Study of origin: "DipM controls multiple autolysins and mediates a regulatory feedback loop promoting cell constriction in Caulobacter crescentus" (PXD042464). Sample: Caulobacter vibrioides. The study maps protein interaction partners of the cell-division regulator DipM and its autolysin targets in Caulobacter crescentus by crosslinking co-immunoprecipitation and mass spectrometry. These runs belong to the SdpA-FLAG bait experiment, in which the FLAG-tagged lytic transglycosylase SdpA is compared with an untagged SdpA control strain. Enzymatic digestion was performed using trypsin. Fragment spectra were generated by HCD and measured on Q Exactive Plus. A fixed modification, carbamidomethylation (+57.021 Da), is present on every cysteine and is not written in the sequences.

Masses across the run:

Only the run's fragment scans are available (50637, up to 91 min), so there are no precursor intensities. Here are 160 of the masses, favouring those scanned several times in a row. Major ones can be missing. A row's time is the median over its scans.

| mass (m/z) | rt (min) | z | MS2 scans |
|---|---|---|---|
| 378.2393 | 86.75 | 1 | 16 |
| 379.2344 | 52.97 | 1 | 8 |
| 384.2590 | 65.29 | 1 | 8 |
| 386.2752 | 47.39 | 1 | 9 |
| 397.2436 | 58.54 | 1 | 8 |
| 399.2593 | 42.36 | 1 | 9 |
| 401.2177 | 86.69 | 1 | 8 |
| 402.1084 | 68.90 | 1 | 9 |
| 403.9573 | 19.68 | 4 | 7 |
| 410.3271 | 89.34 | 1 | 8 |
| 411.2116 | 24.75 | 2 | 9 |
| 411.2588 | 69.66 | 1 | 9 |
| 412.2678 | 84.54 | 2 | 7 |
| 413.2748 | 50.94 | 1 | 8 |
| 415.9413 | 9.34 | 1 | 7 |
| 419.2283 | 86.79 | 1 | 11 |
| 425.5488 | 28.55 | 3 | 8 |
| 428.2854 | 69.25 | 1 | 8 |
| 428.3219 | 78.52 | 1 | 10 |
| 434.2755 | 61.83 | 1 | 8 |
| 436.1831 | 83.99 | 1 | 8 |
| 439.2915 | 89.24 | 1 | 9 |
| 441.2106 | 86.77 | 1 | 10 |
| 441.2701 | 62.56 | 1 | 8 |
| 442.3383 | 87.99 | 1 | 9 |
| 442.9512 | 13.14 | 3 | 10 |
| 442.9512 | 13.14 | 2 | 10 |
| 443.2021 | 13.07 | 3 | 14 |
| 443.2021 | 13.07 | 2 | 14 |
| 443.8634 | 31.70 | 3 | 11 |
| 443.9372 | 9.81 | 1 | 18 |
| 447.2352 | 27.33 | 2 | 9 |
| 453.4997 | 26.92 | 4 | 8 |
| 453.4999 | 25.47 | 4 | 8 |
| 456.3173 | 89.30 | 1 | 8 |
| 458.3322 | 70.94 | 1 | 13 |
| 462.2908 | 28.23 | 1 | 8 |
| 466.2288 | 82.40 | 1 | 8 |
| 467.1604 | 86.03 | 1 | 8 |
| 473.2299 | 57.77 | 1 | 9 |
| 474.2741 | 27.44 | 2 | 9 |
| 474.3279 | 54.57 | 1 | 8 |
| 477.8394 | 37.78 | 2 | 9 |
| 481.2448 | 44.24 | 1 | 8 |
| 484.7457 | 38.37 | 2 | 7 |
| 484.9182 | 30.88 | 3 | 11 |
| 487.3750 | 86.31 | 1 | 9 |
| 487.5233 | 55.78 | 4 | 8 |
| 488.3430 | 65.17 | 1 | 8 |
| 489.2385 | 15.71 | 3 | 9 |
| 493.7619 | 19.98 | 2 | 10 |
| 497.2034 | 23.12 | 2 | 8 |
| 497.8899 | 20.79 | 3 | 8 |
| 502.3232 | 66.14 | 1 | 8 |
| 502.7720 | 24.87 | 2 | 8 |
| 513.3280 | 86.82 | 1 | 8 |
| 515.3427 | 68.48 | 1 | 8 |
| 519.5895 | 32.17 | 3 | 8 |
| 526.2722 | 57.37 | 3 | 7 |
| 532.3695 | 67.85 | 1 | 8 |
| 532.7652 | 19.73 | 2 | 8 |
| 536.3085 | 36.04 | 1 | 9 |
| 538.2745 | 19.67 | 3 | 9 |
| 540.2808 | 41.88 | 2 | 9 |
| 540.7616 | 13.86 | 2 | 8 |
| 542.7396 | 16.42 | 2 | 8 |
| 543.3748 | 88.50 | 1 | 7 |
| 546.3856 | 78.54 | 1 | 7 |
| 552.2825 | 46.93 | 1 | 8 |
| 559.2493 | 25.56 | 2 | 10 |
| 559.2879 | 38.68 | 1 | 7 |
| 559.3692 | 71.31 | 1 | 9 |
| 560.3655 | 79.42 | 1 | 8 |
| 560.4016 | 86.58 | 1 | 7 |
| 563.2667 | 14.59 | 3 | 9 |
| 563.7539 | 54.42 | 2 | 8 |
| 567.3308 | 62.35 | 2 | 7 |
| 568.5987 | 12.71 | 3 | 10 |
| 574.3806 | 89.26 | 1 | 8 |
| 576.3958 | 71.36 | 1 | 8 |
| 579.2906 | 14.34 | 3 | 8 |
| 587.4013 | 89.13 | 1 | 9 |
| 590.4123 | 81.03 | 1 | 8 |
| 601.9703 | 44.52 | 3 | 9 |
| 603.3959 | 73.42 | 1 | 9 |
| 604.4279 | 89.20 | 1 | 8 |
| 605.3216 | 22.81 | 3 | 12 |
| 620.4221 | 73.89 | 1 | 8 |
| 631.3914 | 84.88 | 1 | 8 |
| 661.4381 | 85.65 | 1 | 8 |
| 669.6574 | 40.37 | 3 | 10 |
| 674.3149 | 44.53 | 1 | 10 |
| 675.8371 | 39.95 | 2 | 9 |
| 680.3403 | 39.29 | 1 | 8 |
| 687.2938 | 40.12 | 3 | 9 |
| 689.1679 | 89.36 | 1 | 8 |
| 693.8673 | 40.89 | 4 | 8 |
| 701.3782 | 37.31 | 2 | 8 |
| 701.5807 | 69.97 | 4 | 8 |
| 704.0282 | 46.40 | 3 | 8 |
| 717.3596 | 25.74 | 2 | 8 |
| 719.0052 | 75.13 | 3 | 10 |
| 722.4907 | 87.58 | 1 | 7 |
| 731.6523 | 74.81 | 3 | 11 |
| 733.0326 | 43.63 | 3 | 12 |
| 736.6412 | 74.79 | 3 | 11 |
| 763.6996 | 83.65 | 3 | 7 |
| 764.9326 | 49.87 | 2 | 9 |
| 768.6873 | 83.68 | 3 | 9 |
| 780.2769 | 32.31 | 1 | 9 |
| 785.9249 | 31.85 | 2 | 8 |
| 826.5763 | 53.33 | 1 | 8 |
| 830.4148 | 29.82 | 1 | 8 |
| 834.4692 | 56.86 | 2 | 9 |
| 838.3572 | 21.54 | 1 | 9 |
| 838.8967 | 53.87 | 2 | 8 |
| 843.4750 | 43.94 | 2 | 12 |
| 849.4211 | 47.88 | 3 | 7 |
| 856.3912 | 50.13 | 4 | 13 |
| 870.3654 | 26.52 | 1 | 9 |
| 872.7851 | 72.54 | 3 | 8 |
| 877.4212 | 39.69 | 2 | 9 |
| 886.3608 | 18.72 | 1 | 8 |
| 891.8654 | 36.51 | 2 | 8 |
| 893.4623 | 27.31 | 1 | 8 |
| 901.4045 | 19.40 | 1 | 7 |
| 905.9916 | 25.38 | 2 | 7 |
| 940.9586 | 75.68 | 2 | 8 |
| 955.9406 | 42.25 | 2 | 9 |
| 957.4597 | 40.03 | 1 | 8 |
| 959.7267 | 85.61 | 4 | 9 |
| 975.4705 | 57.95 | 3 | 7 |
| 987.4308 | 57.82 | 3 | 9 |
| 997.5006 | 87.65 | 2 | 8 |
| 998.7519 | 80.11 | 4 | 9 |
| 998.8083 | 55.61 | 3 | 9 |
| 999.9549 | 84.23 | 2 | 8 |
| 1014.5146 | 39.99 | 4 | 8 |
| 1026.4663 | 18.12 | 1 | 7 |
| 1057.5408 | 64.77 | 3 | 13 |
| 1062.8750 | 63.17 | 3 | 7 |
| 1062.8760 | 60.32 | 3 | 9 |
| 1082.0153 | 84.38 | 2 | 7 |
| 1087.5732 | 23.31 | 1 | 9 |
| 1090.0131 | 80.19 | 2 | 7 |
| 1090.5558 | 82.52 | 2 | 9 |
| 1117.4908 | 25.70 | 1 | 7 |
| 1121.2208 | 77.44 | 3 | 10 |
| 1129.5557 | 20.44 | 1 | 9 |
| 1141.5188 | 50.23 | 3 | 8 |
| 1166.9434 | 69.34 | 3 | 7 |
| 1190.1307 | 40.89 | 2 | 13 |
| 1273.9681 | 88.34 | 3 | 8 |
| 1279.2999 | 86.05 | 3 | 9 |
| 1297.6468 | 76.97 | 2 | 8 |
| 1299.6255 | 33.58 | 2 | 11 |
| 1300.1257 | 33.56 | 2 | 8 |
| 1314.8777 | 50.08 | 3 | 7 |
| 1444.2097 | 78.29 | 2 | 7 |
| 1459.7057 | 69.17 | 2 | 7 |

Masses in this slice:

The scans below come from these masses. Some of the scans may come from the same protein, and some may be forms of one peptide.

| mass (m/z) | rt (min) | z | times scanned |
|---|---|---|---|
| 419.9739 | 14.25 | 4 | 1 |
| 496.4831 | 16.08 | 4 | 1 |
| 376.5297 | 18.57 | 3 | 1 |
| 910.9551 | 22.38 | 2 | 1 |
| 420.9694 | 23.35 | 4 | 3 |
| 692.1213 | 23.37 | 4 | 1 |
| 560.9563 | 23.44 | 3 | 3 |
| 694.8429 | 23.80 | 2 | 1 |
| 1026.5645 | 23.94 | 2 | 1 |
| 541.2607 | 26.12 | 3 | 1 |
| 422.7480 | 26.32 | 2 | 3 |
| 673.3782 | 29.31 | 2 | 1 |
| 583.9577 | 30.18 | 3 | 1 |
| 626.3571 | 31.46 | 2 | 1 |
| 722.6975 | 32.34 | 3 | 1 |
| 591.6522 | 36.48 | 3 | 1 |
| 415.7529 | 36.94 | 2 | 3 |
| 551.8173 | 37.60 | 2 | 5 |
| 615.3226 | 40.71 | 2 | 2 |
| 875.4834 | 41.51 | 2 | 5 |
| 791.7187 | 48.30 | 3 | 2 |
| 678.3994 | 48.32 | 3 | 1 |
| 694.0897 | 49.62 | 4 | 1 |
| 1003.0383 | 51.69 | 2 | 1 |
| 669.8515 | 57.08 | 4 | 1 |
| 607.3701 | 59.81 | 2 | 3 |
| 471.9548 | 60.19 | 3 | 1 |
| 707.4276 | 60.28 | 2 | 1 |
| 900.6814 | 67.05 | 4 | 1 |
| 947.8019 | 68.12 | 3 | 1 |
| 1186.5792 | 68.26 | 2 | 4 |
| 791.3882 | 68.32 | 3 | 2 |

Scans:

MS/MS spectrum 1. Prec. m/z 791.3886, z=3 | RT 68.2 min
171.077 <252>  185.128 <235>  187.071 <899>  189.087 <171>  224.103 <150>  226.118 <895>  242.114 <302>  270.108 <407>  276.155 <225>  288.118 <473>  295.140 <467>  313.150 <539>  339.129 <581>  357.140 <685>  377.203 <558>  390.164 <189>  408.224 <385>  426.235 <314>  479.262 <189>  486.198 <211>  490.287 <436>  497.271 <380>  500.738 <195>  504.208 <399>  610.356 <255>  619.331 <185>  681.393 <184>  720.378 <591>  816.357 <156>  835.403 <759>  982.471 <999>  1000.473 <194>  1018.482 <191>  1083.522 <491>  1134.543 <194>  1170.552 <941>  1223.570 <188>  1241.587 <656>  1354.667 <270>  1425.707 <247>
Peak annotations:
276.155,y(2)
377.203,y(3)
490.287,y(4)
619.331,y(5)
720.378,y(6)
835.403,y(7)
982.471,y(8)
1083.522,y(9)
1170.552,y(10)
1241.587,y(11)
1354.667,y(12)
1425.707,y(13)
187.071,b(2)
288.118,b(3)
1018.482,b(10)
1223.570,y(11)-H2O
270.108,b(3)-H2O
357.140,b(4)-H2O
504.208,b(5)-H2O
816.357,b(8)-H2O
1000.473,b(10)-H2O
171.077,int(TS-H2O)
185.128,int(IA)
189.087,int(TS)
226.118,int(PQ)
295.140,int(PQS-H2O)
313.150,int(PQS)
426.235,int(PQSI)
497.271,int(PQSIA)
610.356,int(PQSIAL)
Top hit: DATSFPQSIALASTFDTELTEK 0.99
Protein: beta-glucosidase (CCNA_03149, A0A0H3CBJ4)

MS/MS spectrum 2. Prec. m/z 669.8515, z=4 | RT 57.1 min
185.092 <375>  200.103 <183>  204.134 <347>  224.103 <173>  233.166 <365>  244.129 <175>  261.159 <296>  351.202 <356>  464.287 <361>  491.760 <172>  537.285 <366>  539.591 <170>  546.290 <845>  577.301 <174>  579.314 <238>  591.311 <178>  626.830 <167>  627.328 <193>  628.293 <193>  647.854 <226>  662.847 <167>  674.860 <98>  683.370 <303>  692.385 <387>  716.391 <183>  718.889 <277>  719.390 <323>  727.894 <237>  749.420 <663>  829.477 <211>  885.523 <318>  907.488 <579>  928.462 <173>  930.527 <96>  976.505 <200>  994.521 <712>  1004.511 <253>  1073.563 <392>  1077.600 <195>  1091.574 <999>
Peak annotations:
204.134,y(2)
351.202,y(3)
464.287,y(4)
579.314,y(5)
749.420,y(7)
907.488,y(9)
994.521,y(10)
1091.574,y(11)
546.290,y(11)^2+
200.103,b(2)
727.894,b(14)^2+
976.505,y(10)-H2O
1073.563,y(11)-H2O
537.285,y(11)-H2O^2+
647.854,b(12)-H2O^2+
683.370,b(13)-H2O^2+
718.889,b(14)-H2O^2+
185.092,int(PS)
233.166,int(LF-CO)
244.129,int(KD)
261.159,int(LF)
719.390,b(14)-H2O^2+ M+1
Top hit: QAEKDDKIVAITAAMPSGTGLDLFGK 0.90
Protein: 1-deoxy-D-xylulose-5-phosphate synthase (dxs, B8GXC4)

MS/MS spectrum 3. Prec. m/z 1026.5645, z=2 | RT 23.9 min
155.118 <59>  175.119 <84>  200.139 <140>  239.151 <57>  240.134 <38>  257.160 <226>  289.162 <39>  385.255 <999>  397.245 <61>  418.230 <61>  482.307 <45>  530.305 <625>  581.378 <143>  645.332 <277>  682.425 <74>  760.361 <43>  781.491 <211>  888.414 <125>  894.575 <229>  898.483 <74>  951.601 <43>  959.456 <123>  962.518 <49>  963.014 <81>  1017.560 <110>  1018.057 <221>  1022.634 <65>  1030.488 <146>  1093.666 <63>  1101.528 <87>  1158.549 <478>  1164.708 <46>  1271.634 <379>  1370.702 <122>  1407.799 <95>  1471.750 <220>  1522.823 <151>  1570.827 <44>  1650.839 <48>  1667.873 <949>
Peak annotations:
175.119,y(1)
289.162,y(2)
530.305,y(5)
645.332,y(6)
760.361,y(7)
888.414,y(9)
959.456,y(10)
1030.488,y(11)
1101.528,y(12)
1158.549,y(13)
1271.634,y(14)
1370.702,y(15)
1471.750,y(16)
1570.827,y(17)
1667.873,y(18)
898.483,y(19)^2+
962.518,y(21)^2+
257.160,b(3)
385.255,b(4)
482.307,b(5)
581.378,b(6)
682.425,b(7)
781.491,b(8)
894.575,b(9)
951.601,b(10)
1022.634,b(11)
1093.666,b(12)
1164.708,b(13)
1407.799,b(16)
1522.823,b(17)
1650.839,y(18)-NH3
239.151,b(3)-H2O
240.134,b(3)-NH3
1017.560,precursor-H2O^2+
1018.057,precursor-NH3^2+
200.139,int(AK)
397.245,int(PVTV)
963.014,y(21)^2+ M+1
Top hit: KGAKPVTVIGAAAGADDGAINR 0.99
Protein: beta-glucosidase (CCNA_03149, A0A0H3CBJ4)

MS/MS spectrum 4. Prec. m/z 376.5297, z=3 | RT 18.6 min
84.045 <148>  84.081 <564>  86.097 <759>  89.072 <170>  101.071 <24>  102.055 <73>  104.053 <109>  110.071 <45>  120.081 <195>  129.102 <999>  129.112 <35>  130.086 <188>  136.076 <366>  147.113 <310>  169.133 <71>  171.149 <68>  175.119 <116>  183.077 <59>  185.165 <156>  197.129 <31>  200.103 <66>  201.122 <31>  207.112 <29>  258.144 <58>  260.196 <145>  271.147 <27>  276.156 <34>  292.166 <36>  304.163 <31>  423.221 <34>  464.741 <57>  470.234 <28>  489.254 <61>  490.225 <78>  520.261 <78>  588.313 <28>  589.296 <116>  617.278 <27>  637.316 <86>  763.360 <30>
Peak annotations:
147.113,y(1)
276.156,y(2)
423.221,y(3)
637.316,y(5)
464.741,y(7)^2+
200.103,b(2)
129.102,y(1)-H2O
130.086,y(1)-NH3
258.144,y(2)-H2O
520.261,y(8)-NH3^2+
183.077,b(2)-NH3
84.045,immonium E-H2O
84.081,immonium K-NH3
101.071,immonium Q
102.055,immonium E
120.081,immonium F
136.076,immonium Y
Top hit: AQYKDVFEK 0.99
Protein: Dihydrolipoyllysine-residue succinyltransferase component of 2-oxoglutarate dehydrogenase complex (sucB, A0A0H3C529)

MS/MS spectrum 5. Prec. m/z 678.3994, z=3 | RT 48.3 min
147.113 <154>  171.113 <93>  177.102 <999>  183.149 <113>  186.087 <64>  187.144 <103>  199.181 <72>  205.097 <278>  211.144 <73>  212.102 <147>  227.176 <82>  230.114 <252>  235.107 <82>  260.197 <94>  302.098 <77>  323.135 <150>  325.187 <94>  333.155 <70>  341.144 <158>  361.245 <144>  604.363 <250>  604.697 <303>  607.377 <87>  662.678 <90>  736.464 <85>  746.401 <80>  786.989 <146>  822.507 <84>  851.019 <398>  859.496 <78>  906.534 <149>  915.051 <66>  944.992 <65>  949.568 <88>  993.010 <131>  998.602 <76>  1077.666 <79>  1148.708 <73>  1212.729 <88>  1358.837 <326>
Peak annotations:
147.113,y(1)
260.197,y(2)
361.245,y(3)
607.377,y(5)
949.568,y(8)
1077.666,y(9)
1148.708,y(10)
1358.837,y(12)
736.464,y(13)^2+
786.989,y(14)^2+
822.507,y(15)^2+
851.019,y(16)^2+
915.051,y(17)^2+
205.097,b(2)
333.155,b(3)
906.534,y(17)-NH3^2+
177.102,a(2)
183.149,int(LP-CO)
186.087,int(QG)
211.144,int(LP)
212.102,int(GAT-H2O)
230.114,int(GAT)
Top hit: GFQGATLPLAKDKVFVTLK 0.99
Protein: beta-glucosidase (CCNA_03149, A0A0H3CBJ4)

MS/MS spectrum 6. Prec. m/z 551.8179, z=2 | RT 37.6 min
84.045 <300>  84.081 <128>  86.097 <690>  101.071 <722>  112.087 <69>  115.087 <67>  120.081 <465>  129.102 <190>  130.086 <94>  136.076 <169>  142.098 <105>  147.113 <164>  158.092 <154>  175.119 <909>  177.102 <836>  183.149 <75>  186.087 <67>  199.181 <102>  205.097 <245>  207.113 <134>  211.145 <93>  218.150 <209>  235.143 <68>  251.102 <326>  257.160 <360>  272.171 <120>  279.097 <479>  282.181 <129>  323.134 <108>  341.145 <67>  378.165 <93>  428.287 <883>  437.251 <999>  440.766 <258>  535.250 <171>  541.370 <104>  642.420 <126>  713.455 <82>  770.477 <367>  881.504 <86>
Against scan 5, the neutral mass is about 930.56 Da lighter. The peaks in common include scan 5's b(2) and y(1). Shifted by that mass: that scan's y(10) to 218.150 (y(2) here), y(12) to 428.287 (y(4) here).
Peak annotations:
147.113,y(1)
218.150,y(2)
428.287,y(4)
541.370,y(5)
642.420,y(6)
713.455,y(7)
770.477,y(8)
205.097,b(2)
129.102,y(1)-H2O
130.086,y(1)-NH3
881.504,y(9)-NH3
440.766,y(9)-H2O^2+
177.102,a(2)
158.092,int(QG-CO)
183.149,int(LP-CO)
186.087,int(QG)
211.145,int(LP)
282.181,int(PLA)
84.045,immonium Q-NH3
84.081,immonium K-NH3
86.097,immonium L/I
101.071,immonium Q
120.081,immonium F
Top hit: GFQGATLPLAK 0.99
Protein: beta-glucosidase (CCNA_03149, A0A0H3CBJ4)

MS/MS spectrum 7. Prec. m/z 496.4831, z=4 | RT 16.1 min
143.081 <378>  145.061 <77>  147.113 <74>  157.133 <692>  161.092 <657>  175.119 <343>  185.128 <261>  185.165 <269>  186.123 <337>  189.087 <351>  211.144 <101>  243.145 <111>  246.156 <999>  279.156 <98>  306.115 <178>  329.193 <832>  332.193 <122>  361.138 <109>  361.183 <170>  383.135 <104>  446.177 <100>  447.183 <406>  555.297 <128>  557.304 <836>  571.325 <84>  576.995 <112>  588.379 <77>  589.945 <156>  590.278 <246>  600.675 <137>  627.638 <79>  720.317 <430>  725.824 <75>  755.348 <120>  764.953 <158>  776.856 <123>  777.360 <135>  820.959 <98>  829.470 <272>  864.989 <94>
Peak annotations:
175.119,y(1)
246.156,y(2)
361.183,y(3)
557.304,y(5)
279.156,y(5)^2+
776.856,y(13)^2+
189.087,b(2)
161.092,a(2)
243.145,int(GGK)
777.360,y(13)^2+ M+1
Top hit: TSGGKPLYKDPTQPVDAR and an iron(III) ion in place of three protons (+52.911 Da), position not fixed by the fragments 0.40
Protein: beta-glucosidase (CCNA_03149, A0A0H3CBJ4), if the peptide is right

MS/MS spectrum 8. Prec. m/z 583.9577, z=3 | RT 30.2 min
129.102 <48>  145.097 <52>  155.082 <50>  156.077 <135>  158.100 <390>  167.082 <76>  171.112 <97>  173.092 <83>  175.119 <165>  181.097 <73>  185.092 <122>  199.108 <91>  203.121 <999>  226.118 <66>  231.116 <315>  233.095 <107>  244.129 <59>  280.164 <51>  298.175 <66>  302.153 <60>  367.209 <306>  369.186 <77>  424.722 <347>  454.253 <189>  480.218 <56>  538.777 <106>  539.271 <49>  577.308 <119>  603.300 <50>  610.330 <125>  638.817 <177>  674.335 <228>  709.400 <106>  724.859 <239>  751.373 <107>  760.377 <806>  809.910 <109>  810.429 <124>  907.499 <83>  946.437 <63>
Peak annotations:
175.119,y(1)
577.308,y(5)
367.209,y(6)^2+
424.722,y(7)^2+
538.777,y(9)^2+
603.300,y(10)^2+
638.817,y(11)^2+
674.335,y(12)^2+
724.859,y(13)^2+
760.377,y(14)^2+
809.910,y(15)^2+
231.116,b(2)
302.153,b(3)
946.437,y(8)-NH3
751.373,y(14)-H2O^2+
203.121,a(2)
145.097,int(AT-CO)
155.082,int(AT-H2O)
167.082,int(PS-H2O)
171.112,int(VA)
173.092,int(AT)
185.092,int(PS)
226.118,int(ATA-H2O)
244.129,int(ATA)
Top hit: MVATAAEIDDRPSAFR 0.99
Protein: 1-deoxy-D-xylulose-5-phosphate synthase (dxs, B8GXC4)
Probably co-isolated: EMPTVIQGGVH (2+, m/z 584.29): y(1) 156.077, y(4) 369.186, y(6) 610.330, y(7) 709.400, y(9) 907.499

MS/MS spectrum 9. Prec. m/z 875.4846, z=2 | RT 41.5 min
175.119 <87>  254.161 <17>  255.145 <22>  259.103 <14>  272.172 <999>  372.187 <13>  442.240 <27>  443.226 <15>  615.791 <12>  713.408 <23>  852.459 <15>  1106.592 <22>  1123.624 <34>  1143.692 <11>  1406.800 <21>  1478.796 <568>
Peak annotations:
175.119,y(1)
272.172,y(2)
713.408,y(6)
1123.624,y(10)
259.103,b(3)
372.187,b(4)
443.226,b(5)
1478.796,b(15)
254.161,y(2)-H2O
255.145,y(2)-NH3
1106.592,y(10)-NH3
442.240,int(DVAR)
Top hit: GSNLALAPVVDVARDPR 0.90
Protein: beta-glucosidase (CCNA_03149, A0A0H3CBJ4)

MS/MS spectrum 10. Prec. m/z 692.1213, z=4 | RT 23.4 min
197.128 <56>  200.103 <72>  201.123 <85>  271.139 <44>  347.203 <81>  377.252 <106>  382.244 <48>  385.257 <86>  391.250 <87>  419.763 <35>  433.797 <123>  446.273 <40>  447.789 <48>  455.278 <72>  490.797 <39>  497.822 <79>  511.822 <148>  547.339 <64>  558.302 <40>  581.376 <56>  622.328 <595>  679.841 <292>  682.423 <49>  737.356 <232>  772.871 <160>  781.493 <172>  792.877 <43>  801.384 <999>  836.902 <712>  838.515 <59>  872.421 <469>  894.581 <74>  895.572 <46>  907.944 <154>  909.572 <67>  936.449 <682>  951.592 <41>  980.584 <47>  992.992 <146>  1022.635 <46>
Relative to scan 3, this peptide measures about 713.34 Da heavier. Recurring here: that scan's b(4), b(6), b(7), b(8), b(9), b(10) and b(11).
Peak annotations:
347.203,y(3)
558.302,y(10)^2+
622.328,y(12)^2+
679.841,y(13)^2+
737.356,y(14)^2+
772.871,y(15)^2+
801.384,y(16)^2+
836.902,y(17)^2+
872.421,y(18)^2+
907.944,y(19)^2+
936.449,y(20)^2+
992.992,y(21)^2+
385.257,b(4)
581.376,b(6)
682.423,b(7)
781.493,b(8)
391.250,b(8)^2+
894.581,b(9)
447.789,b(9)^2+
951.592,b(10)
1022.635,b(11)
511.822,b(11)^2+
547.339,b(12)^2+
792.877,y(16)-NH3^2+
382.244,b(8)-H2O^2+
197.128,int(PV)
200.103,int(GAA)
201.123,int(VT)
271.139,int(GAAA)
Top hit: KGAKPVTVIGAAAGADDGAINRNAAETAR 0.99
Protein: beta-glucosidase (CCNA_03149, A0A0H3CBJ4)

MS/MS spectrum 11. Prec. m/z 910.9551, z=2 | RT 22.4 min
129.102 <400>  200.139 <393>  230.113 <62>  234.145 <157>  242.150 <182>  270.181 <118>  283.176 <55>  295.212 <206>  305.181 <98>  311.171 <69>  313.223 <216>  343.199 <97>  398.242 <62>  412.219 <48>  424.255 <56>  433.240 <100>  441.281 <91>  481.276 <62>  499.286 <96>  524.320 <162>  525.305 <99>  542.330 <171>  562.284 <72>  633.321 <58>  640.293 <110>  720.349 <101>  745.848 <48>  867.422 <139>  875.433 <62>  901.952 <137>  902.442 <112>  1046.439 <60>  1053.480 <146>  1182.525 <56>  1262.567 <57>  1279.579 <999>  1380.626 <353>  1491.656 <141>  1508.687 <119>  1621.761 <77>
Peak annotations:
234.145,y(2)
305.181,y(3)
433.240,y(4)
562.284,y(5)
633.321,y(6)
720.349,y(7)
867.422,y(8)
1053.480,y(10)
1182.525,y(11)
1279.579,y(12)
640.293,y(12)^2+
1380.626,y(13)
1508.687,y(14)
1621.761,y(15)
875.433,y(16)^2+
200.139,b(2)
313.223,b(3)
441.281,b(4)
542.330,b(5)
129.102,y(1)-H2O
1491.656,y(14)-NH3
745.848,y(14)-H2O^2+
295.212,b(3)-H2O
424.255,b(4)-NH3
524.320,b(5)-H2O
525.305,b(5)-NH3
901.952,precursor-H2O^2+
902.442,precursor-NH3^2+
230.113,int(QT)
242.150,int(IQ)
343.199,int(IQT)
Top hit: AKIQTPEGEFSAEQASK 0.99
Protein: beta-glucosidase (CCNA_03149, A0A0H3CBJ4)

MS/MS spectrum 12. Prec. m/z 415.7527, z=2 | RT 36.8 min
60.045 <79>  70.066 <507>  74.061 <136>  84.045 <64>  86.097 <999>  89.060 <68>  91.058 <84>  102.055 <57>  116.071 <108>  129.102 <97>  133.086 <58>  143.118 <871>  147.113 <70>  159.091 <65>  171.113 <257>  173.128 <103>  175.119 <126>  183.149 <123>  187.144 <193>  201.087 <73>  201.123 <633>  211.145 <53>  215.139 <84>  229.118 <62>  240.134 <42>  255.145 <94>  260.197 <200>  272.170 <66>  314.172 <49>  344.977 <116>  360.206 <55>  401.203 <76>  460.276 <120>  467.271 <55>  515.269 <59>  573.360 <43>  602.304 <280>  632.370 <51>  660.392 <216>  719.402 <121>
Peak annotations:
147.113,y(1)
260.197,y(2)
460.276,y(4)
573.360,y(5)
660.392,y(6)
171.113,b(2)
129.102,y(1)-H2O
240.134,b(3)-H2O
143.118,a(2)
173.128,int(LS-CO)
201.087,int(AE)
201.123,int(LS)
314.172,int(LAE)
401.203,int(SLAE)
60.045,immonium S
84.045,immonium E-H2O
86.097,immonium L/I
102.055,immonium E
Top hit: GLSLAELK 0.99
Protein: 1-deoxy-D-xylulose-5-phosphate synthase (dxs, B8GXC4)

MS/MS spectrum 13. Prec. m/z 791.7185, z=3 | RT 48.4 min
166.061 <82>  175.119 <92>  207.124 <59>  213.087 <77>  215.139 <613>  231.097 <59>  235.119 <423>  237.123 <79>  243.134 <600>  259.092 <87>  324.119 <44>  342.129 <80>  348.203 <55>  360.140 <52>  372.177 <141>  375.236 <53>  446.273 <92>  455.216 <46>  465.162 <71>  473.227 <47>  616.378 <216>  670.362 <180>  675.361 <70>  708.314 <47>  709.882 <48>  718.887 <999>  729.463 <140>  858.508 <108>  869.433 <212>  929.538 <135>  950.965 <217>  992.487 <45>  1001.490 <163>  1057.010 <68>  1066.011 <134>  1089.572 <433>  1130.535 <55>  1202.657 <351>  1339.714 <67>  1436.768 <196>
Peak annotations:
175.119,y(1)
375.236,y(3)
446.273,y(4)
616.378,y(6)
729.463,y(7)
858.508,y(8)
929.538,y(9)
1089.572,y(10)
1202.657,y(11)
1339.714,y(12)
670.362,y(12)^2+
1436.768,y(13)
718.887,y(13)^2+
869.433,y(16)^2+
950.965,y(17)^2+
1001.490,y(18)^2+
1066.011,y(19)^2+
1130.535,y(20)^2+
243.134,b(2)
372.177,b(3)
473.227,b(4)
709.882,y(13)-H2O^2+
992.487,y(18)-H2O^2+
1057.010,y(19)-H2O^2+
455.216,b(4)-H2O
215.139,a(2)
207.124,int(PH-CO)
213.087,int(DP)
231.097,int(ET)
235.119,int(PH)
259.092,int(EE)
324.119,int(EDP-H2O)
342.129,int(EDP)
348.203,int(PHL)
360.140,int(EET)
465.162,int(YGED)
708.314,int(PHLCAE)
Top hit: IEETYGEDPHLCAEIGLASIR 0.99
Protein: beta-glucosidase (CCNA_03149, A0A0H3CBJ4)

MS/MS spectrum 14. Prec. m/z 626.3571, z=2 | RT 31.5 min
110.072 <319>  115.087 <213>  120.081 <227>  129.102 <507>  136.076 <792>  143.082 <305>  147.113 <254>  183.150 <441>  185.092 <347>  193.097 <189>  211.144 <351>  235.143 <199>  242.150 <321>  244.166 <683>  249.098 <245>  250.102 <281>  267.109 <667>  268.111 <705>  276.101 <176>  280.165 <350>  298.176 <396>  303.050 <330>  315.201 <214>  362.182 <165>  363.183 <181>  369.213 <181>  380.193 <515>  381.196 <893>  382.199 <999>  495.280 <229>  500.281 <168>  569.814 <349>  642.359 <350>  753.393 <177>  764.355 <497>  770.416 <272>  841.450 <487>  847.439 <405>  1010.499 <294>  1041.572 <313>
Peak annotations:
147.113,y(1)
244.166,y(2)
315.201,y(3)
500.281,y(5)
642.359,y(7)
770.416,y(8)
841.450,y(9)
1041.572,y(11)
569.814,y(12)^2+
211.144,b(2)
298.176,b(3)
129.102,y(1)-H2O
753.393,y(8)-NH3
280.165,b(3)-H2O
183.150,a(2)
369.213,int(PSLA)
Top hit: LPSLAQAAGQAPK 0.99
Protein: beta-glucosidase (CCNA_03149, A0A0H3CBJ4)

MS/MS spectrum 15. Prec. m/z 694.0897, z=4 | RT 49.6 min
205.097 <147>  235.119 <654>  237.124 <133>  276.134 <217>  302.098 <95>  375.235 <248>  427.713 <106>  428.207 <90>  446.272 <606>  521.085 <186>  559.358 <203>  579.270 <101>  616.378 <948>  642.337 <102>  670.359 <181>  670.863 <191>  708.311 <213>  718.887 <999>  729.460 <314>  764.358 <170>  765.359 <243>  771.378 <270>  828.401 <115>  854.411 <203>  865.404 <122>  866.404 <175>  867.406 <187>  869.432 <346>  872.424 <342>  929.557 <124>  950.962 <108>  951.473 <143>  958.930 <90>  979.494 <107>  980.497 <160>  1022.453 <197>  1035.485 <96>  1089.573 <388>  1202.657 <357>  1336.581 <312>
Peak annotations:
375.235,y(3)
446.272,y(4)
559.358,y(5)
616.378,y(6)
729.460,y(7)
1089.573,y(10)
1202.657,y(11)
670.359,y(12)^2+
718.887,y(13)^2+
869.432,y(16)^2+
950.962,y(17)^2+
642.337,b(5)
771.378,b(6)
872.424,b(7)
1035.485,b(8)
1336.581,b(11)
1022.453,b(17)^2+
854.411,b(7)-H2O
427.713,b(7)-H2O^2+
428.207,b(7)-NH3^2+
708.311,b(12)-H2O^2+
235.119,int(PH)
302.098,int(GED)
579.270,int(PHLCA)
670.863,y(12)^2+ M+1
Top hit: WGRIEETYGEDPHLCAEIGLASIR selected as M+1 0.99
Protein: beta-glucosidase (CCNA_03149, A0A0H3CBJ4)

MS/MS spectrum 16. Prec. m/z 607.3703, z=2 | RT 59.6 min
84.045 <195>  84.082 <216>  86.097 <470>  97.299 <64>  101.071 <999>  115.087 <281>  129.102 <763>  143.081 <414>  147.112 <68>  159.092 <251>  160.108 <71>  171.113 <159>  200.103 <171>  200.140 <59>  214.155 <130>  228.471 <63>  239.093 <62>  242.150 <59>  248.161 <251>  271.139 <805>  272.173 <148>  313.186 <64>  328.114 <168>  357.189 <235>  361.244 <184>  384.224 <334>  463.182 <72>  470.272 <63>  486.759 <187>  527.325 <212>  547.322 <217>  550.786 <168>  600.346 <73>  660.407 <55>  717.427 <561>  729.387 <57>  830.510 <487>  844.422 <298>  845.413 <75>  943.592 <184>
Peak annotations:
147.112,y(1)
248.161,y(2)
361.244,y(3)
547.322,y(4)
660.407,y(5)
717.427,y(6)
830.510,y(7)
943.592,y(8)
143.081,b(2)
271.139,b(3)
384.224,b(4)
129.102,y(1)-H2O
527.325,y(9)-H2O^2+
115.087,a(2)
171.113,int(IG)
200.103,int(AQ)
214.155,int(QL-CO)
242.150,int(QL)
313.186,int(AQL)
357.189,int(GIW)
470.272,int(IGIW)
84.045,immonium Q-NH3
84.082,immonium K-NH3
86.097,immonium L/I
101.071,immonium Q
159.092,immonium W
Top hit: AAQLIGIWLTK 0.99
Protein: beta-glucosidase (CCNA_03149, A0A0H3CBJ4)

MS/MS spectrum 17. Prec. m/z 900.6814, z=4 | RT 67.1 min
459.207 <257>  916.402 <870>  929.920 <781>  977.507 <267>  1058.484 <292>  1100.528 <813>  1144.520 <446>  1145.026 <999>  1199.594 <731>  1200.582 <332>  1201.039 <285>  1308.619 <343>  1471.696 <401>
Peak annotations:
977.507,y(9)
1308.619,y(12)
1471.696,y(13)
929.920,y(18)^2+
1058.484,y(21)^2+
1144.520,y(23)^2+
1201.039,y(24)^2+
916.402,b(9)
1100.528,b(11)
1199.594,b(12)
1145.026,y(23)^2+ M+1
Top hit: DAKGEDNSVIAVIGDGSLGAGMAYEAMNAATDTTKR 0.90
Protein: 1-deoxy-D-xylulose-5-phosphate synthase (dxs, B8GXC4)

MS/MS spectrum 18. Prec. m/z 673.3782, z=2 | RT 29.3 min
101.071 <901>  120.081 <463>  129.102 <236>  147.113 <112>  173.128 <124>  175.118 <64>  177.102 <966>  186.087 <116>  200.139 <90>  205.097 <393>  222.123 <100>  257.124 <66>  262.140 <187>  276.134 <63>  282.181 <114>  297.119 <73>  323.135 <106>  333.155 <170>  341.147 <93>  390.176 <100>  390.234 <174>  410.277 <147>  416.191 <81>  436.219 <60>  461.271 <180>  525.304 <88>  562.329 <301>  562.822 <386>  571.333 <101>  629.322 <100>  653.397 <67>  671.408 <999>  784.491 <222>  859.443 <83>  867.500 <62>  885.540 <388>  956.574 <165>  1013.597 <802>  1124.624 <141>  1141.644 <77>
Compared with scan 6, this peptide measures about 243.12 Da heavier. Recurring here: scan 6's b(2) and y(1). Moved by the same mass: scan 6's y(2) to 461.271 (y(4) here), y(4) to 671.408 (y(6) here), y(5) to 784.491 (y(7) here), y(6) to 885.540 (y(8) here), y(7) to 956.574 (y(9) here).
Peak annotations:
147.113,y(1)
262.140,y(2)
390.234,y(3)
461.271,y(4)
671.408,y(6)
784.491,y(7)
885.540,y(8)
956.574,y(9)
1013.597,y(10)
571.333,y(11)^2+
205.097,b(2)
333.155,b(3)
390.176,b(4)
129.102,y(1)-H2O
653.397,y(6)-H2O
1124.624,y(11)-NH3
562.329,y(11)-H2O^2+
562.822,y(11)-NH3^2+
177.102,a(2)
186.087,int(QG)
200.139,int(AK)
257.124,int(QGA)
276.134,int(FQ)
282.181,int(PLA)
410.277,int(PLAK)
525.304,int(PLAKD)
101.071,immonium Q
120.081,immonium F
Top hit: GFQGATLPLAKDK 0.99
Protein: beta-glucosidase (CCNA_03149, A0A0H3CBJ4)

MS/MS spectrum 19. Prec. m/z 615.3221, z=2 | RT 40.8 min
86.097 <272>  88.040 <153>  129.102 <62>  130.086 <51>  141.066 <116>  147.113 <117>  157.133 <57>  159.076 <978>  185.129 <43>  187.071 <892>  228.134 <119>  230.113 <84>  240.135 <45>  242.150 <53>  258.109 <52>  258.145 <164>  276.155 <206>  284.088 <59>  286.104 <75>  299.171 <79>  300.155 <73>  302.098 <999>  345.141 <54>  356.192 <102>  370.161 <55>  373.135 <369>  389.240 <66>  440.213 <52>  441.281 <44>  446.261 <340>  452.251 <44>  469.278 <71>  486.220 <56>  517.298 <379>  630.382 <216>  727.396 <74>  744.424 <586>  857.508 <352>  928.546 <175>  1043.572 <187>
Peak annotations:
147.113,y(1)
276.155,y(2)
389.240,y(3)
446.261,y(4)
517.298,y(5)
630.382,y(6)
744.424,y(7)
857.508,y(8)
928.546,y(9)
1043.572,y(10)
187.071,b(2)
302.098,b(3)
373.135,b(4)
486.220,b(5)
129.102,y(1)-H2O
130.086,y(1)-NH3
258.145,y(2)-H2O
727.396,y(7)-NH3
284.088,b(3)-H2O
88.040,a(1)
159.076,a(2)
345.141,a(4)
157.133,int(AL-CO)
185.129,int(AL)
228.134,int(LN)
242.150,int(LAG)
258.109,int(ADA)
299.171,int(ALN)
300.155,int(DAL)
356.192,int(NLAG)
86.097,immonium L/I
Top hit: DADALNLAGIEK 0.99
Protein: Dihydrolipoyllysine-residue succinyltransferase component of 2-oxoglutarate dehydrogenase complex (sucB, A0A0H3C529)

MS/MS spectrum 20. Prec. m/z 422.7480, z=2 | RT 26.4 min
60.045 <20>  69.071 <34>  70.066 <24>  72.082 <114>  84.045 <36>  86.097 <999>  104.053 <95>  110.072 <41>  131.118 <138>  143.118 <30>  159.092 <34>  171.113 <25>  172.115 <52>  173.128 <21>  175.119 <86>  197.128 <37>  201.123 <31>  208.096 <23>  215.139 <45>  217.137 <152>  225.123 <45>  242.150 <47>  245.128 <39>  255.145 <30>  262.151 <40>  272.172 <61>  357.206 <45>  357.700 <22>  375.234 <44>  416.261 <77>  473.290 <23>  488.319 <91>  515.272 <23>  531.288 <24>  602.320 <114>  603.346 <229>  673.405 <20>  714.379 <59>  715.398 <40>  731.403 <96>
Peak annotations:
175.119,y(1)
262.151,y(2)
375.234,y(3)
488.319,y(4)
603.346,y(5)
731.403,y(6)
242.150,b(2)
714.379,y(6)-NH3
225.123,b(2)-NH3
173.128,int(LS-CO)
201.123,int(LS)
60.045,immonium S
84.045,immonium Q-NH3
86.097,immonium L/I
Top hit: IQDLLSR 0.99
Protein: beta-glucosidase (CCNA_03149, A0A0H3CBJ4)

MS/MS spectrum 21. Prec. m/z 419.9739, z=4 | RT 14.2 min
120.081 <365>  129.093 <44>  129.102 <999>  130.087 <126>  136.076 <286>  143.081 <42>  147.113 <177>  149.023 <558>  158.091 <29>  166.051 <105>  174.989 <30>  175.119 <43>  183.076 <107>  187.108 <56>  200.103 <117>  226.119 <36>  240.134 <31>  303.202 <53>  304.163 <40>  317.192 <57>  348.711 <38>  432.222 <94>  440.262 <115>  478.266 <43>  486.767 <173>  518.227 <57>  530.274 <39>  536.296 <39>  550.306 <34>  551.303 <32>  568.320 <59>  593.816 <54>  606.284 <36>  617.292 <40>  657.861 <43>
Peak annotations:
147.113,y(1)
303.202,y(3)
440.262,y(4)
568.320,y(5)
348.711,y(6)^2+
486.767,y(8)^2+
536.296,y(9)^2+
593.816,y(10)^2+
657.861,y(11)^2+
200.103,b(2)
606.284,b(5)
129.102,y(1)-H2O
130.087,y(1)-NH3
183.076,b(2)-NH3
120.081,immonium F
136.076,immonium Y
Top hit: AQYKDVFEKQHGVK 0.99
Protein: Dihydrolipoyllysine-residue succinyltransferase component of 2-oxoglutarate dehydrogenase complex (sucB, A0A0H3C529)

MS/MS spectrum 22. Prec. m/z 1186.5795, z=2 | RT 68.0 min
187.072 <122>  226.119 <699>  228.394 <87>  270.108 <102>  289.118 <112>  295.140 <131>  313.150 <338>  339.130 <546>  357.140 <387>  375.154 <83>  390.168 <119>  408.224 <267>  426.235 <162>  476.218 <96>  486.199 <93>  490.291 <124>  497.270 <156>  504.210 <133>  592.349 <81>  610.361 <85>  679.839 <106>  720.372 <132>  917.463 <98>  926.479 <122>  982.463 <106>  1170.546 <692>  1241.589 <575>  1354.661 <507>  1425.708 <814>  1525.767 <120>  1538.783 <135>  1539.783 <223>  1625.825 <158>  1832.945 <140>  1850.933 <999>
Same neutral mass as scan 1, at another charge and at about the same time. The peaks in common include scan 1's b(2), y(4), y(6), y(8), y(10), y(11), y(12) and y(13).
Peak annotations:
490.291,y(4)
720.372,y(6)
982.463,y(8)
1170.546,y(10)
1241.589,y(11)
1354.661,y(12)
1425.708,y(13)
1538.783,y(14)
1625.825,y(15)
1850.933,y(17)
187.072,b(2)
375.154,b(4)
1832.945,y(17)-H2O
917.463,y(17)-NH3^2+
270.108,b(3)-H2O
357.140,b(4)-H2O
504.210,b(5)-H2O
226.119,int(PQ)
295.140,int(PQS-H2O)
313.150,int(PQS)
426.235,int(PQSI)
497.270,int(PQSIA)
1539.783,y(14) M+1
Top hit: DATSFPQSIALASTFDTELTEK 0.99
Protein: beta-glucosidase (CCNA_03149, A0A0H3CBJ4)

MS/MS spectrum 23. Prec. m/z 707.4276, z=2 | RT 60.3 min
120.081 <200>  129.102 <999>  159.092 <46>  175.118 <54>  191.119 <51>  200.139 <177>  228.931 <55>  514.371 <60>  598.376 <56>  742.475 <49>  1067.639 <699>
Peak annotations:
175.118,y(1)
514.371,y(4)
742.475,y(6)
1067.639,y(9)
598.376,y(10)^2+
191.119,a(2)
200.139,int(AK)
120.081,immonium F
Top hit: FAKPLDLDLLLR 0.90
Protein: 1-deoxy-D-xylulose-5-phosphate synthase (dxs, B8GXC4)

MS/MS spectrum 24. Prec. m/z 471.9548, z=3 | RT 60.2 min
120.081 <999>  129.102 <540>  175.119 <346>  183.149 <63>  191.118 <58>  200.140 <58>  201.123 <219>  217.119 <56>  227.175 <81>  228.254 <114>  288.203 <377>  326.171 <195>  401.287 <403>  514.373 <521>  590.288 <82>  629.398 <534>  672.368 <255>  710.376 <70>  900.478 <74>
Peak annotations:
175.119,y(1)
288.203,y(2)
401.287,y(3)
514.373,y(4)
629.398,y(5)
672.368,b(6)
900.478,b(8)
191.118,a(2)
200.140,int(AK)
227.175,int(LL)
326.171,int(PLD)
120.081,immonium F
Top hit: FAKPLDLDLLLR 0.99
Protein: 1-deoxy-D-xylulose-5-phosphate synthase (dxs, B8GXC4)

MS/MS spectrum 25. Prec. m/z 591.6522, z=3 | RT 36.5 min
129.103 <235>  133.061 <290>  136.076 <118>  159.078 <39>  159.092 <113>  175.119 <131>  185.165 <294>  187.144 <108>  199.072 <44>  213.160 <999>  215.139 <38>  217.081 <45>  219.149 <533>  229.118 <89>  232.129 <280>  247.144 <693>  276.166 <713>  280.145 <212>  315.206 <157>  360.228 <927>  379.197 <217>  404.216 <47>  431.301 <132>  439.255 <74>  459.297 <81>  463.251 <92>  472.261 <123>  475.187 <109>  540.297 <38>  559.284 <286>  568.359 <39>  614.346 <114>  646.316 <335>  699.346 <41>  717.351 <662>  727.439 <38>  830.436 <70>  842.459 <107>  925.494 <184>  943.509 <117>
Peak annotations:
175.119,y(1)
276.166,y(2)
559.284,y(5)
280.145,y(5)^2+
646.316,y(6)
717.351,y(7)
830.436,y(8)
404.216,b(4)
614.346,b(6)
727.439,b(7)
842.459,b(8)
943.509,b(9)
472.261,b(9)^2+
699.346,y(7)-H2O
925.494,b(9)-H2O
463.251,b(9)-H2O^2+
439.255,int(PLLD)
Top hit: SSKTPLLDTIASPADTR 0.99
Protein: 1-deoxy-D-xylulose-5-phosphate synthase (dxs, B8GXC4)

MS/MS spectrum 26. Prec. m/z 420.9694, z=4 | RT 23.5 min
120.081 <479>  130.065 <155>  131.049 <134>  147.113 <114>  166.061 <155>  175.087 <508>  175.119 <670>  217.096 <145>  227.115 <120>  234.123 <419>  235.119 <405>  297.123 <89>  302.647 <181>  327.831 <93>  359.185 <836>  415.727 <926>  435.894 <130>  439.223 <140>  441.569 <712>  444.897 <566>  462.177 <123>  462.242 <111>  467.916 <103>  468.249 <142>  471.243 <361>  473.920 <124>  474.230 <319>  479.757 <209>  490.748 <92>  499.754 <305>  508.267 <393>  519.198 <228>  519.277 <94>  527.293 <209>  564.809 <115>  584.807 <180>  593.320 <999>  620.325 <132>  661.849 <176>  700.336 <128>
Peak annotations:
175.119,y(1)
474.230,y(4)
359.185,y(6)^2+
415.727,y(7)^2+
479.757,y(8)^2+
508.267,y(9)^2+
564.809,y(10)^2+
593.320,y(11)^2+
661.849,y(12)^2+
441.569,y(12)^3+
473.920,y(13)^3+
700.336,y(6)-NH3
471.243,y(8)-NH3^2+
499.754,y(9)-NH3^2+
584.807,y(11)-NH3^2+
234.123,a(2)
235.119,int(PH)
120.081,immonium F
Top hit: NFPHGLGQISRPSDR 0.99
Protein: beta-glucosidase (CCNA_03149, A0A0H3CBJ4)

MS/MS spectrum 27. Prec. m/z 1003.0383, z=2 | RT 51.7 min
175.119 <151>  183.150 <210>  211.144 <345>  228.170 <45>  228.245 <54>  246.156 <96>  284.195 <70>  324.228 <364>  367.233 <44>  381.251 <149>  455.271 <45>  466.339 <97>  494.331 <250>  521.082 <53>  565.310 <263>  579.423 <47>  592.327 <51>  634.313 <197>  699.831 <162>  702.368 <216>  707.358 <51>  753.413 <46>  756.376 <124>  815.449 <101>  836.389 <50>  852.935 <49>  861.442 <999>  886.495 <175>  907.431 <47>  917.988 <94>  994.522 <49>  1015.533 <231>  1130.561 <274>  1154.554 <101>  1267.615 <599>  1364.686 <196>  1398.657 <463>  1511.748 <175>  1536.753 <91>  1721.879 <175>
Peak annotations:
175.119,y(1)
246.156,y(2)
565.310,y(5)
702.368,y(6)
815.449,y(7)
886.495,y(8)
1015.533,y(9)
1130.561,y(10)
1267.615,y(11)
634.313,y(11)^2+
1398.657,y(12)
699.831,y(12)^2+
1511.748,y(13)
756.376,y(13)^2+
1721.879,y(15)
861.442,y(15)^2+
917.988,y(16)^2+
284.195,b(3)
381.251,b(4)
494.331,b(5)
852.935,y(15)-NH3^2+
466.339,a(5)
994.522,precursor-NH3^2+
183.150,int(IP-CO)
211.144,int(IP)
324.228,int(IPL)
455.271,int(PLLM)
592.327,int(PLLMH)
707.358,int(PLLMHD)
Top hit: LGIPLLMHDEALHGYVAR 0.99
Protein: beta-glucosidase (CCNA_03149, A0A0H3CBJ4)

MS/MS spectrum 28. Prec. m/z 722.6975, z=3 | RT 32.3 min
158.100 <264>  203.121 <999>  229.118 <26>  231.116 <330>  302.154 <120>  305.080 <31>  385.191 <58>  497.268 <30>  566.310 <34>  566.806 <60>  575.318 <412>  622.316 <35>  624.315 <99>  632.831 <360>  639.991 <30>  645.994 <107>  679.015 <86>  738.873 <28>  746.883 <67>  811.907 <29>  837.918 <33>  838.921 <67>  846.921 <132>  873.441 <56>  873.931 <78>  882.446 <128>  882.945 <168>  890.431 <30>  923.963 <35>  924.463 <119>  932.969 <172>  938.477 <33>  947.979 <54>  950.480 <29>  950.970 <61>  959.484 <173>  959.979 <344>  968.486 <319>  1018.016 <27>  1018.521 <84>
Against scan 8, the neutral mass is about 416.22 Da heavier. Shared peaks include that scan's b(2) and b(3). Moved by the same mass, divided by the ion's charge: scan 8's y(6)^2+ to 575.318 (y(9)^2+ here), y(7)^2+ to 632.831 (y(10)^2+ here), y(9)^2+ to 746.883 (y(12)^2+ here), y(11)^2+ to 846.921 (y(14)^2+ here), y(12)^2+ to 882.446 (y(15)^2+ here).
Peak annotations:
497.268,y(8)^2+
575.318,y(9)^2+
632.831,y(10)^2+
746.883,y(12)^2+
846.921,y(14)^2+
882.446,y(15)^2+
932.969,y(16)^2+
622.316,y(16)^3+
968.486,y(17)^2+
645.994,y(17)^3+
1018.016,y(18)^2+
679.015,y(18)^3+
231.116,b(2)
302.154,b(3)
566.310,y(9)-H2O^2+
566.806,y(9)-NH3^2+
624.315,y(10)-NH3^2+
837.918,y(14)-H2O^2+
873.441,y(15)-H2O^2+
873.931,y(15)-NH3^2+
923.963,y(16)-H2O^2+
924.463,y(16)-NH3^2+
959.484,y(17)-H2O^2+
959.979,y(17)-NH3^2+
385.191,b(4)-H2O
203.121,a(2)
229.118,int(ID)
882.945,y(15)^2+ M+1
Top hit: MVATAAEIDDRPSAFRYPR 0.99
Protein: 1-deoxy-D-xylulose-5-phosphate synthase (dxs, B8GXC4)

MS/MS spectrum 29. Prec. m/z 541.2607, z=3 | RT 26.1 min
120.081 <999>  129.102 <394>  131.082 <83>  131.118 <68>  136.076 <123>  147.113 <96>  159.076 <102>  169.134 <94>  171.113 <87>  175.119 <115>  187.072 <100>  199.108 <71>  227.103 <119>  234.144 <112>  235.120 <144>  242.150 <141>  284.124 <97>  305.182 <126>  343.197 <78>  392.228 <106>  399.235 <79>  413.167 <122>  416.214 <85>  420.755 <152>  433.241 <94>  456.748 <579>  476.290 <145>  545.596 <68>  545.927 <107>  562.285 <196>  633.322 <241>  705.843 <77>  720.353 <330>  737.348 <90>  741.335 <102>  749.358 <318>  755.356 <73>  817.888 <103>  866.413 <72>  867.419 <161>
Against scan 11, the neutral mass is about 199.14 Da lighter. Shared peaks include that scan's y(2), y(3), y(4), y(5), y(6), y(7) and y(8). Shifted by that mass: scan 11's b(4) to 242.150 (b(2) here), b(5) to 343.197 (b(3) here).
Peak annotations:
147.113,y(1)
234.144,y(2)
305.182,y(3)
433.241,y(4)
562.285,y(5)
633.322,y(6)
720.353,y(7)
867.419,y(8)
242.150,b(2)
343.197,b(3)
755.356,b(7)
129.102,y(1)-H2O
416.214,y(4)-NH3
737.348,b(7)-H2O
131.082,int(SA-CO)
159.076,int(SA)
171.113,int(TP-CO)
187.072,int(EG)
199.108,int(TP)
227.103,int(PE)
284.124,int(PEG)
413.167,int(PEGE)
120.081,immonium F
Top hit: IQTPEGEFSAEQASK 0.99
Protein: beta-glucosidase (CCNA_03149, A0A0H3CBJ4)

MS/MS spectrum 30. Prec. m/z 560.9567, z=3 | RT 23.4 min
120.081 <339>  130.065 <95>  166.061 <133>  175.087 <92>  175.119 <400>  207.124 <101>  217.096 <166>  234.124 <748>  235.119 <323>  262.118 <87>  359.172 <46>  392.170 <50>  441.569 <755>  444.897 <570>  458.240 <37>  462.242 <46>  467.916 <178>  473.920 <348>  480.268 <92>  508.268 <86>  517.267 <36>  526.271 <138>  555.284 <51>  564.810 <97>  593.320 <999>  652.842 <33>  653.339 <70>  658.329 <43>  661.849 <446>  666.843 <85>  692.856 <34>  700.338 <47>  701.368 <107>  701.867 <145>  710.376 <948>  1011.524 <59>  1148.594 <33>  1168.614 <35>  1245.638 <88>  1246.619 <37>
Same neutral mass as scan 26, in a different charge state and at about the same time. Shared peaks include scan 26's y(1), y(9)^2+, y(10)^2+, y(11)^2+, y(12)^2+, y(12)^3+ and y(13)^3+.
Peak annotations:
175.119,y(1)
508.268,y(9)^2+
564.810,y(10)^2+
593.320,y(11)^2+
661.849,y(12)^2+
441.569,y(12)^3+
710.376,y(13)^2+
473.920,y(13)^3+
262.118,b(2)
359.172,b(3)
526.271,b(10)^2+
652.842,b(12)^2+
700.338,y(6)-NH3
1168.614,y(11)-NH3
653.339,y(12)-NH3^2+
701.368,y(13)-H2O^2+
701.867,y(13)-NH3^2+
517.267,b(10)-H2O^2+
234.124,a(2)
555.284,precursor-NH3^3+
207.124,int(PH-CO)
235.119,int(PH)
120.081,immonium F
Top hit: NFPHGLGQISRPSDR 0.99
Protein: beta-glucosidase (CCNA_03149, A0A0H3CBJ4)

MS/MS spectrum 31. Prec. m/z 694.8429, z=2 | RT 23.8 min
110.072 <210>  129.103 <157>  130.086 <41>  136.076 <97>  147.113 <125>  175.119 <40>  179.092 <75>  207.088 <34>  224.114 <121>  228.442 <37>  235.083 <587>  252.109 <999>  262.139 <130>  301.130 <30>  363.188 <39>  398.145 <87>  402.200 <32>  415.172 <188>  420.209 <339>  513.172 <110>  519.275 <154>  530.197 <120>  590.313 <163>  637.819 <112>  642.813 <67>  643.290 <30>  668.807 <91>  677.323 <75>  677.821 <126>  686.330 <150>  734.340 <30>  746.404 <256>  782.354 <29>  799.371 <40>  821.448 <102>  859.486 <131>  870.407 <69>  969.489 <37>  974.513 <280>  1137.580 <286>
Peak annotations:
147.113,y(1)
262.139,y(2)
363.188,y(3)
420.209,y(4)
519.275,y(5)
590.313,y(6)
746.404,y(8)
859.486,y(9)
974.513,y(10)
1137.580,y(11)
637.819,y(12)^2+
252.109,b(2)
415.172,b(3)
530.197,b(4)
643.290,b(5)
799.371,b(7)
870.407,b(8)
969.489,b(9)
129.103,y(1)-H2O
130.086,y(1)-NH3
402.200,y(4)-H2O
235.083,b(2)-NH3
398.145,b(3)-NH3
513.172,b(4)-NH3
782.354,b(7)-NH3
224.114,a(2)
686.330,precursor-NH3^2+
301.130,int(HY)
110.072,immonium H
136.076,immonium Y
Top hit: NHYDIGVAVGTDK 0.99
Protein: Dihydrolipoyllysine-residue succinyltransferase component of 2-oxoglutarate dehydrogenase complex (sucB, A0A0H3C529)

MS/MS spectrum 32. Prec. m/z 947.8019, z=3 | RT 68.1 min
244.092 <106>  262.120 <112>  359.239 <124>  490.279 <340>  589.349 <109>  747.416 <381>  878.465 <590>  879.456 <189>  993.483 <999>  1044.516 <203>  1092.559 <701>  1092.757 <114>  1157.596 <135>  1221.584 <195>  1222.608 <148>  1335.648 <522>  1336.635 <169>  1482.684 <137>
Peak annotations:
359.239,y(3)
490.279,y(4)
589.349,y(5)
747.416,y(7)
878.465,y(8)
993.483,y(9)
1092.559,y(10)
1221.584,y(11)
1335.648,y(12)
1482.684,y(13)
1044.516,b(10)
1157.596,b(11)
244.092,int(NE)
262.120,int(FN)
Top hit: LKEAQNSAAMLTTFNEVDMSAVMALR 0.90
Protein: Dihydrolipoyllysine-residue succinyltransferase component of 2-oxoglutarate dehydrogenase complex (sucB, A0A0H3C529)

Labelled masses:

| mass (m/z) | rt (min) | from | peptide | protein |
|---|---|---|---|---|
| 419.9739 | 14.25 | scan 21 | AQYKDVFEKQHGVK | sucB |
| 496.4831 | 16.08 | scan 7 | TSGGKPLYKDPTQPVDAR, carrying an iron(III) ion in place of three protons (+52.911 Da) at an undetermined site (only a guess) | beta-glucosidase (A0A0H3CBJ4), if the peptide is right |
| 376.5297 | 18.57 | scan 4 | AQYKDVFEK | sucB |
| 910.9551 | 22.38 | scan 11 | AKIQTPEGEFSAEQASK | beta-glucosidase (A0A0H3CBJ4) |
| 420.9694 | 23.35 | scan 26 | NFPHGLGQISRPSDR | beta-glucosidase (A0A0H3CBJ4) |
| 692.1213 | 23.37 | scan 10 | KGAKPVTVIGAAAGADDGAINRNAAETAR | beta-glucosidase (A0A0H3CBJ4) |
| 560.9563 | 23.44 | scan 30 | NFPHGLGQISRPSDR | beta-glucosidase (A0A0H3CBJ4) |
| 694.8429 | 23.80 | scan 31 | NHYDIGVAVGTDK | sucB |
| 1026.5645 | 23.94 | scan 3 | KGAKPVTVIGAAAGADDGAINR | beta-glucosidase (A0A0H3CBJ4) |
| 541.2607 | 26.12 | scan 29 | IQTPEGEFSAEQASK | beta-glucosidase (A0A0H3CBJ4) |
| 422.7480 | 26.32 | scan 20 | IQDLLSR | beta-glucosidase (A0A0H3CBJ4) |
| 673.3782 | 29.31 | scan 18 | GFQGATLPLAKDK | beta-glucosidase (A0A0H3CBJ4) |
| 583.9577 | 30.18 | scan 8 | MVATAAEIDDRPSAFR | dxs |
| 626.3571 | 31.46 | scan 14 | LPSLAQAAGQAPK | beta-glucosidase (A0A0H3CBJ4) |
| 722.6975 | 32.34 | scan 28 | MVATAAEIDDRPSAFRYPR | dxs |
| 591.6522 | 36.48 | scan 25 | SSKTPLLDTIASPADTR | dxs |
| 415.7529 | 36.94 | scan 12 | GLSLAELK | dxs |
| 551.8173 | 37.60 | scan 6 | GFQGATLPLAK | beta-glucosidase (A0A0H3CBJ4) |
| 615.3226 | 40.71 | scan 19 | DADALNLAGIEK | sucB |
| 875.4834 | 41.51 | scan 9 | GSNLALAPVVDVARDPR | beta-glucosidase (A0A0H3CBJ4) |
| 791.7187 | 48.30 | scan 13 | IEETYGEDPHLCAEIGLASIR | beta-glucosidase (A0A0H3CBJ4) |
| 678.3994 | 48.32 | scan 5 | GFQGATLPLAKDKVFVTLK | beta-glucosidase (A0A0H3CBJ4) |
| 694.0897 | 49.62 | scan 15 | WGRIEETYGEDPHLCAEIGLASIR selected as M+1 | beta-glucosidase (A0A0H3CBJ4) |
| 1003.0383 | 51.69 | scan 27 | LGIPLLMHDEALHGYVAR | beta-glucosidase (A0A0H3CBJ4) |
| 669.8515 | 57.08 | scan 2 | QAEKDDKIVAITAAMPSGTGLDLFGK | dxs |
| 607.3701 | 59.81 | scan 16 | AAQLIGIWLTK | beta-glucosidase (A0A0H3CBJ4) |
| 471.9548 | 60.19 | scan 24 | FAKPLDLDLLLR | dxs |
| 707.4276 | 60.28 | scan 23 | FAKPLDLDLLLR | dxs |
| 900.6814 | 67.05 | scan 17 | DAKGEDNSVIAVIGDGSLGAGMAYEAMNAATDTTKR | dxs |
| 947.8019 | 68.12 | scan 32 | LKEAQNSAAMLTTFNEVDMSAVMALR | sucB |
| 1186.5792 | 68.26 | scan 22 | DATSFPQSIALASTFDTELTEK | beta-glucosidase (A0A0H3CBJ4) |
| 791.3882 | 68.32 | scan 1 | DATSFPQSIALASTFDTELTEK | beta-glucosidase (A0A0H3CBJ4) |

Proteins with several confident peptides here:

- Scans 1, 3, 5, 6, 9, 10, 11, 13, 14, 15, 16, 18, 20, 22, 26, 27, 29 and 30: 16 peptides of beta-glucosidase (CCNA_03149, A0A0H3CBJ4). These scans cover residues 22-34, 53-59, 66-137, 152-191 and 204-263 of its 806 residues. Scan 7 may belong here too.
- Scans 2, 8, 12, 17, 23, 24, 25 and 28: 7 peptides of 1-deoxy-D-xylulose-5-phosphate synthase (dxs, B8GXC4). These scans cover residues 2-26, 135-170, 331-356, 459-477 and 539-550 of its 640 residues.
- Scans 4, 19, 21, 31 and 32: 5 peptides of Dihydrolipoyllysine-residue succinyltransferase component of 2-oxoglutarate dehydrogenase complex (sucB, A0A0H3C529). These scans cover residues 189-228, 262-274 and 283-294 of its 402 residues.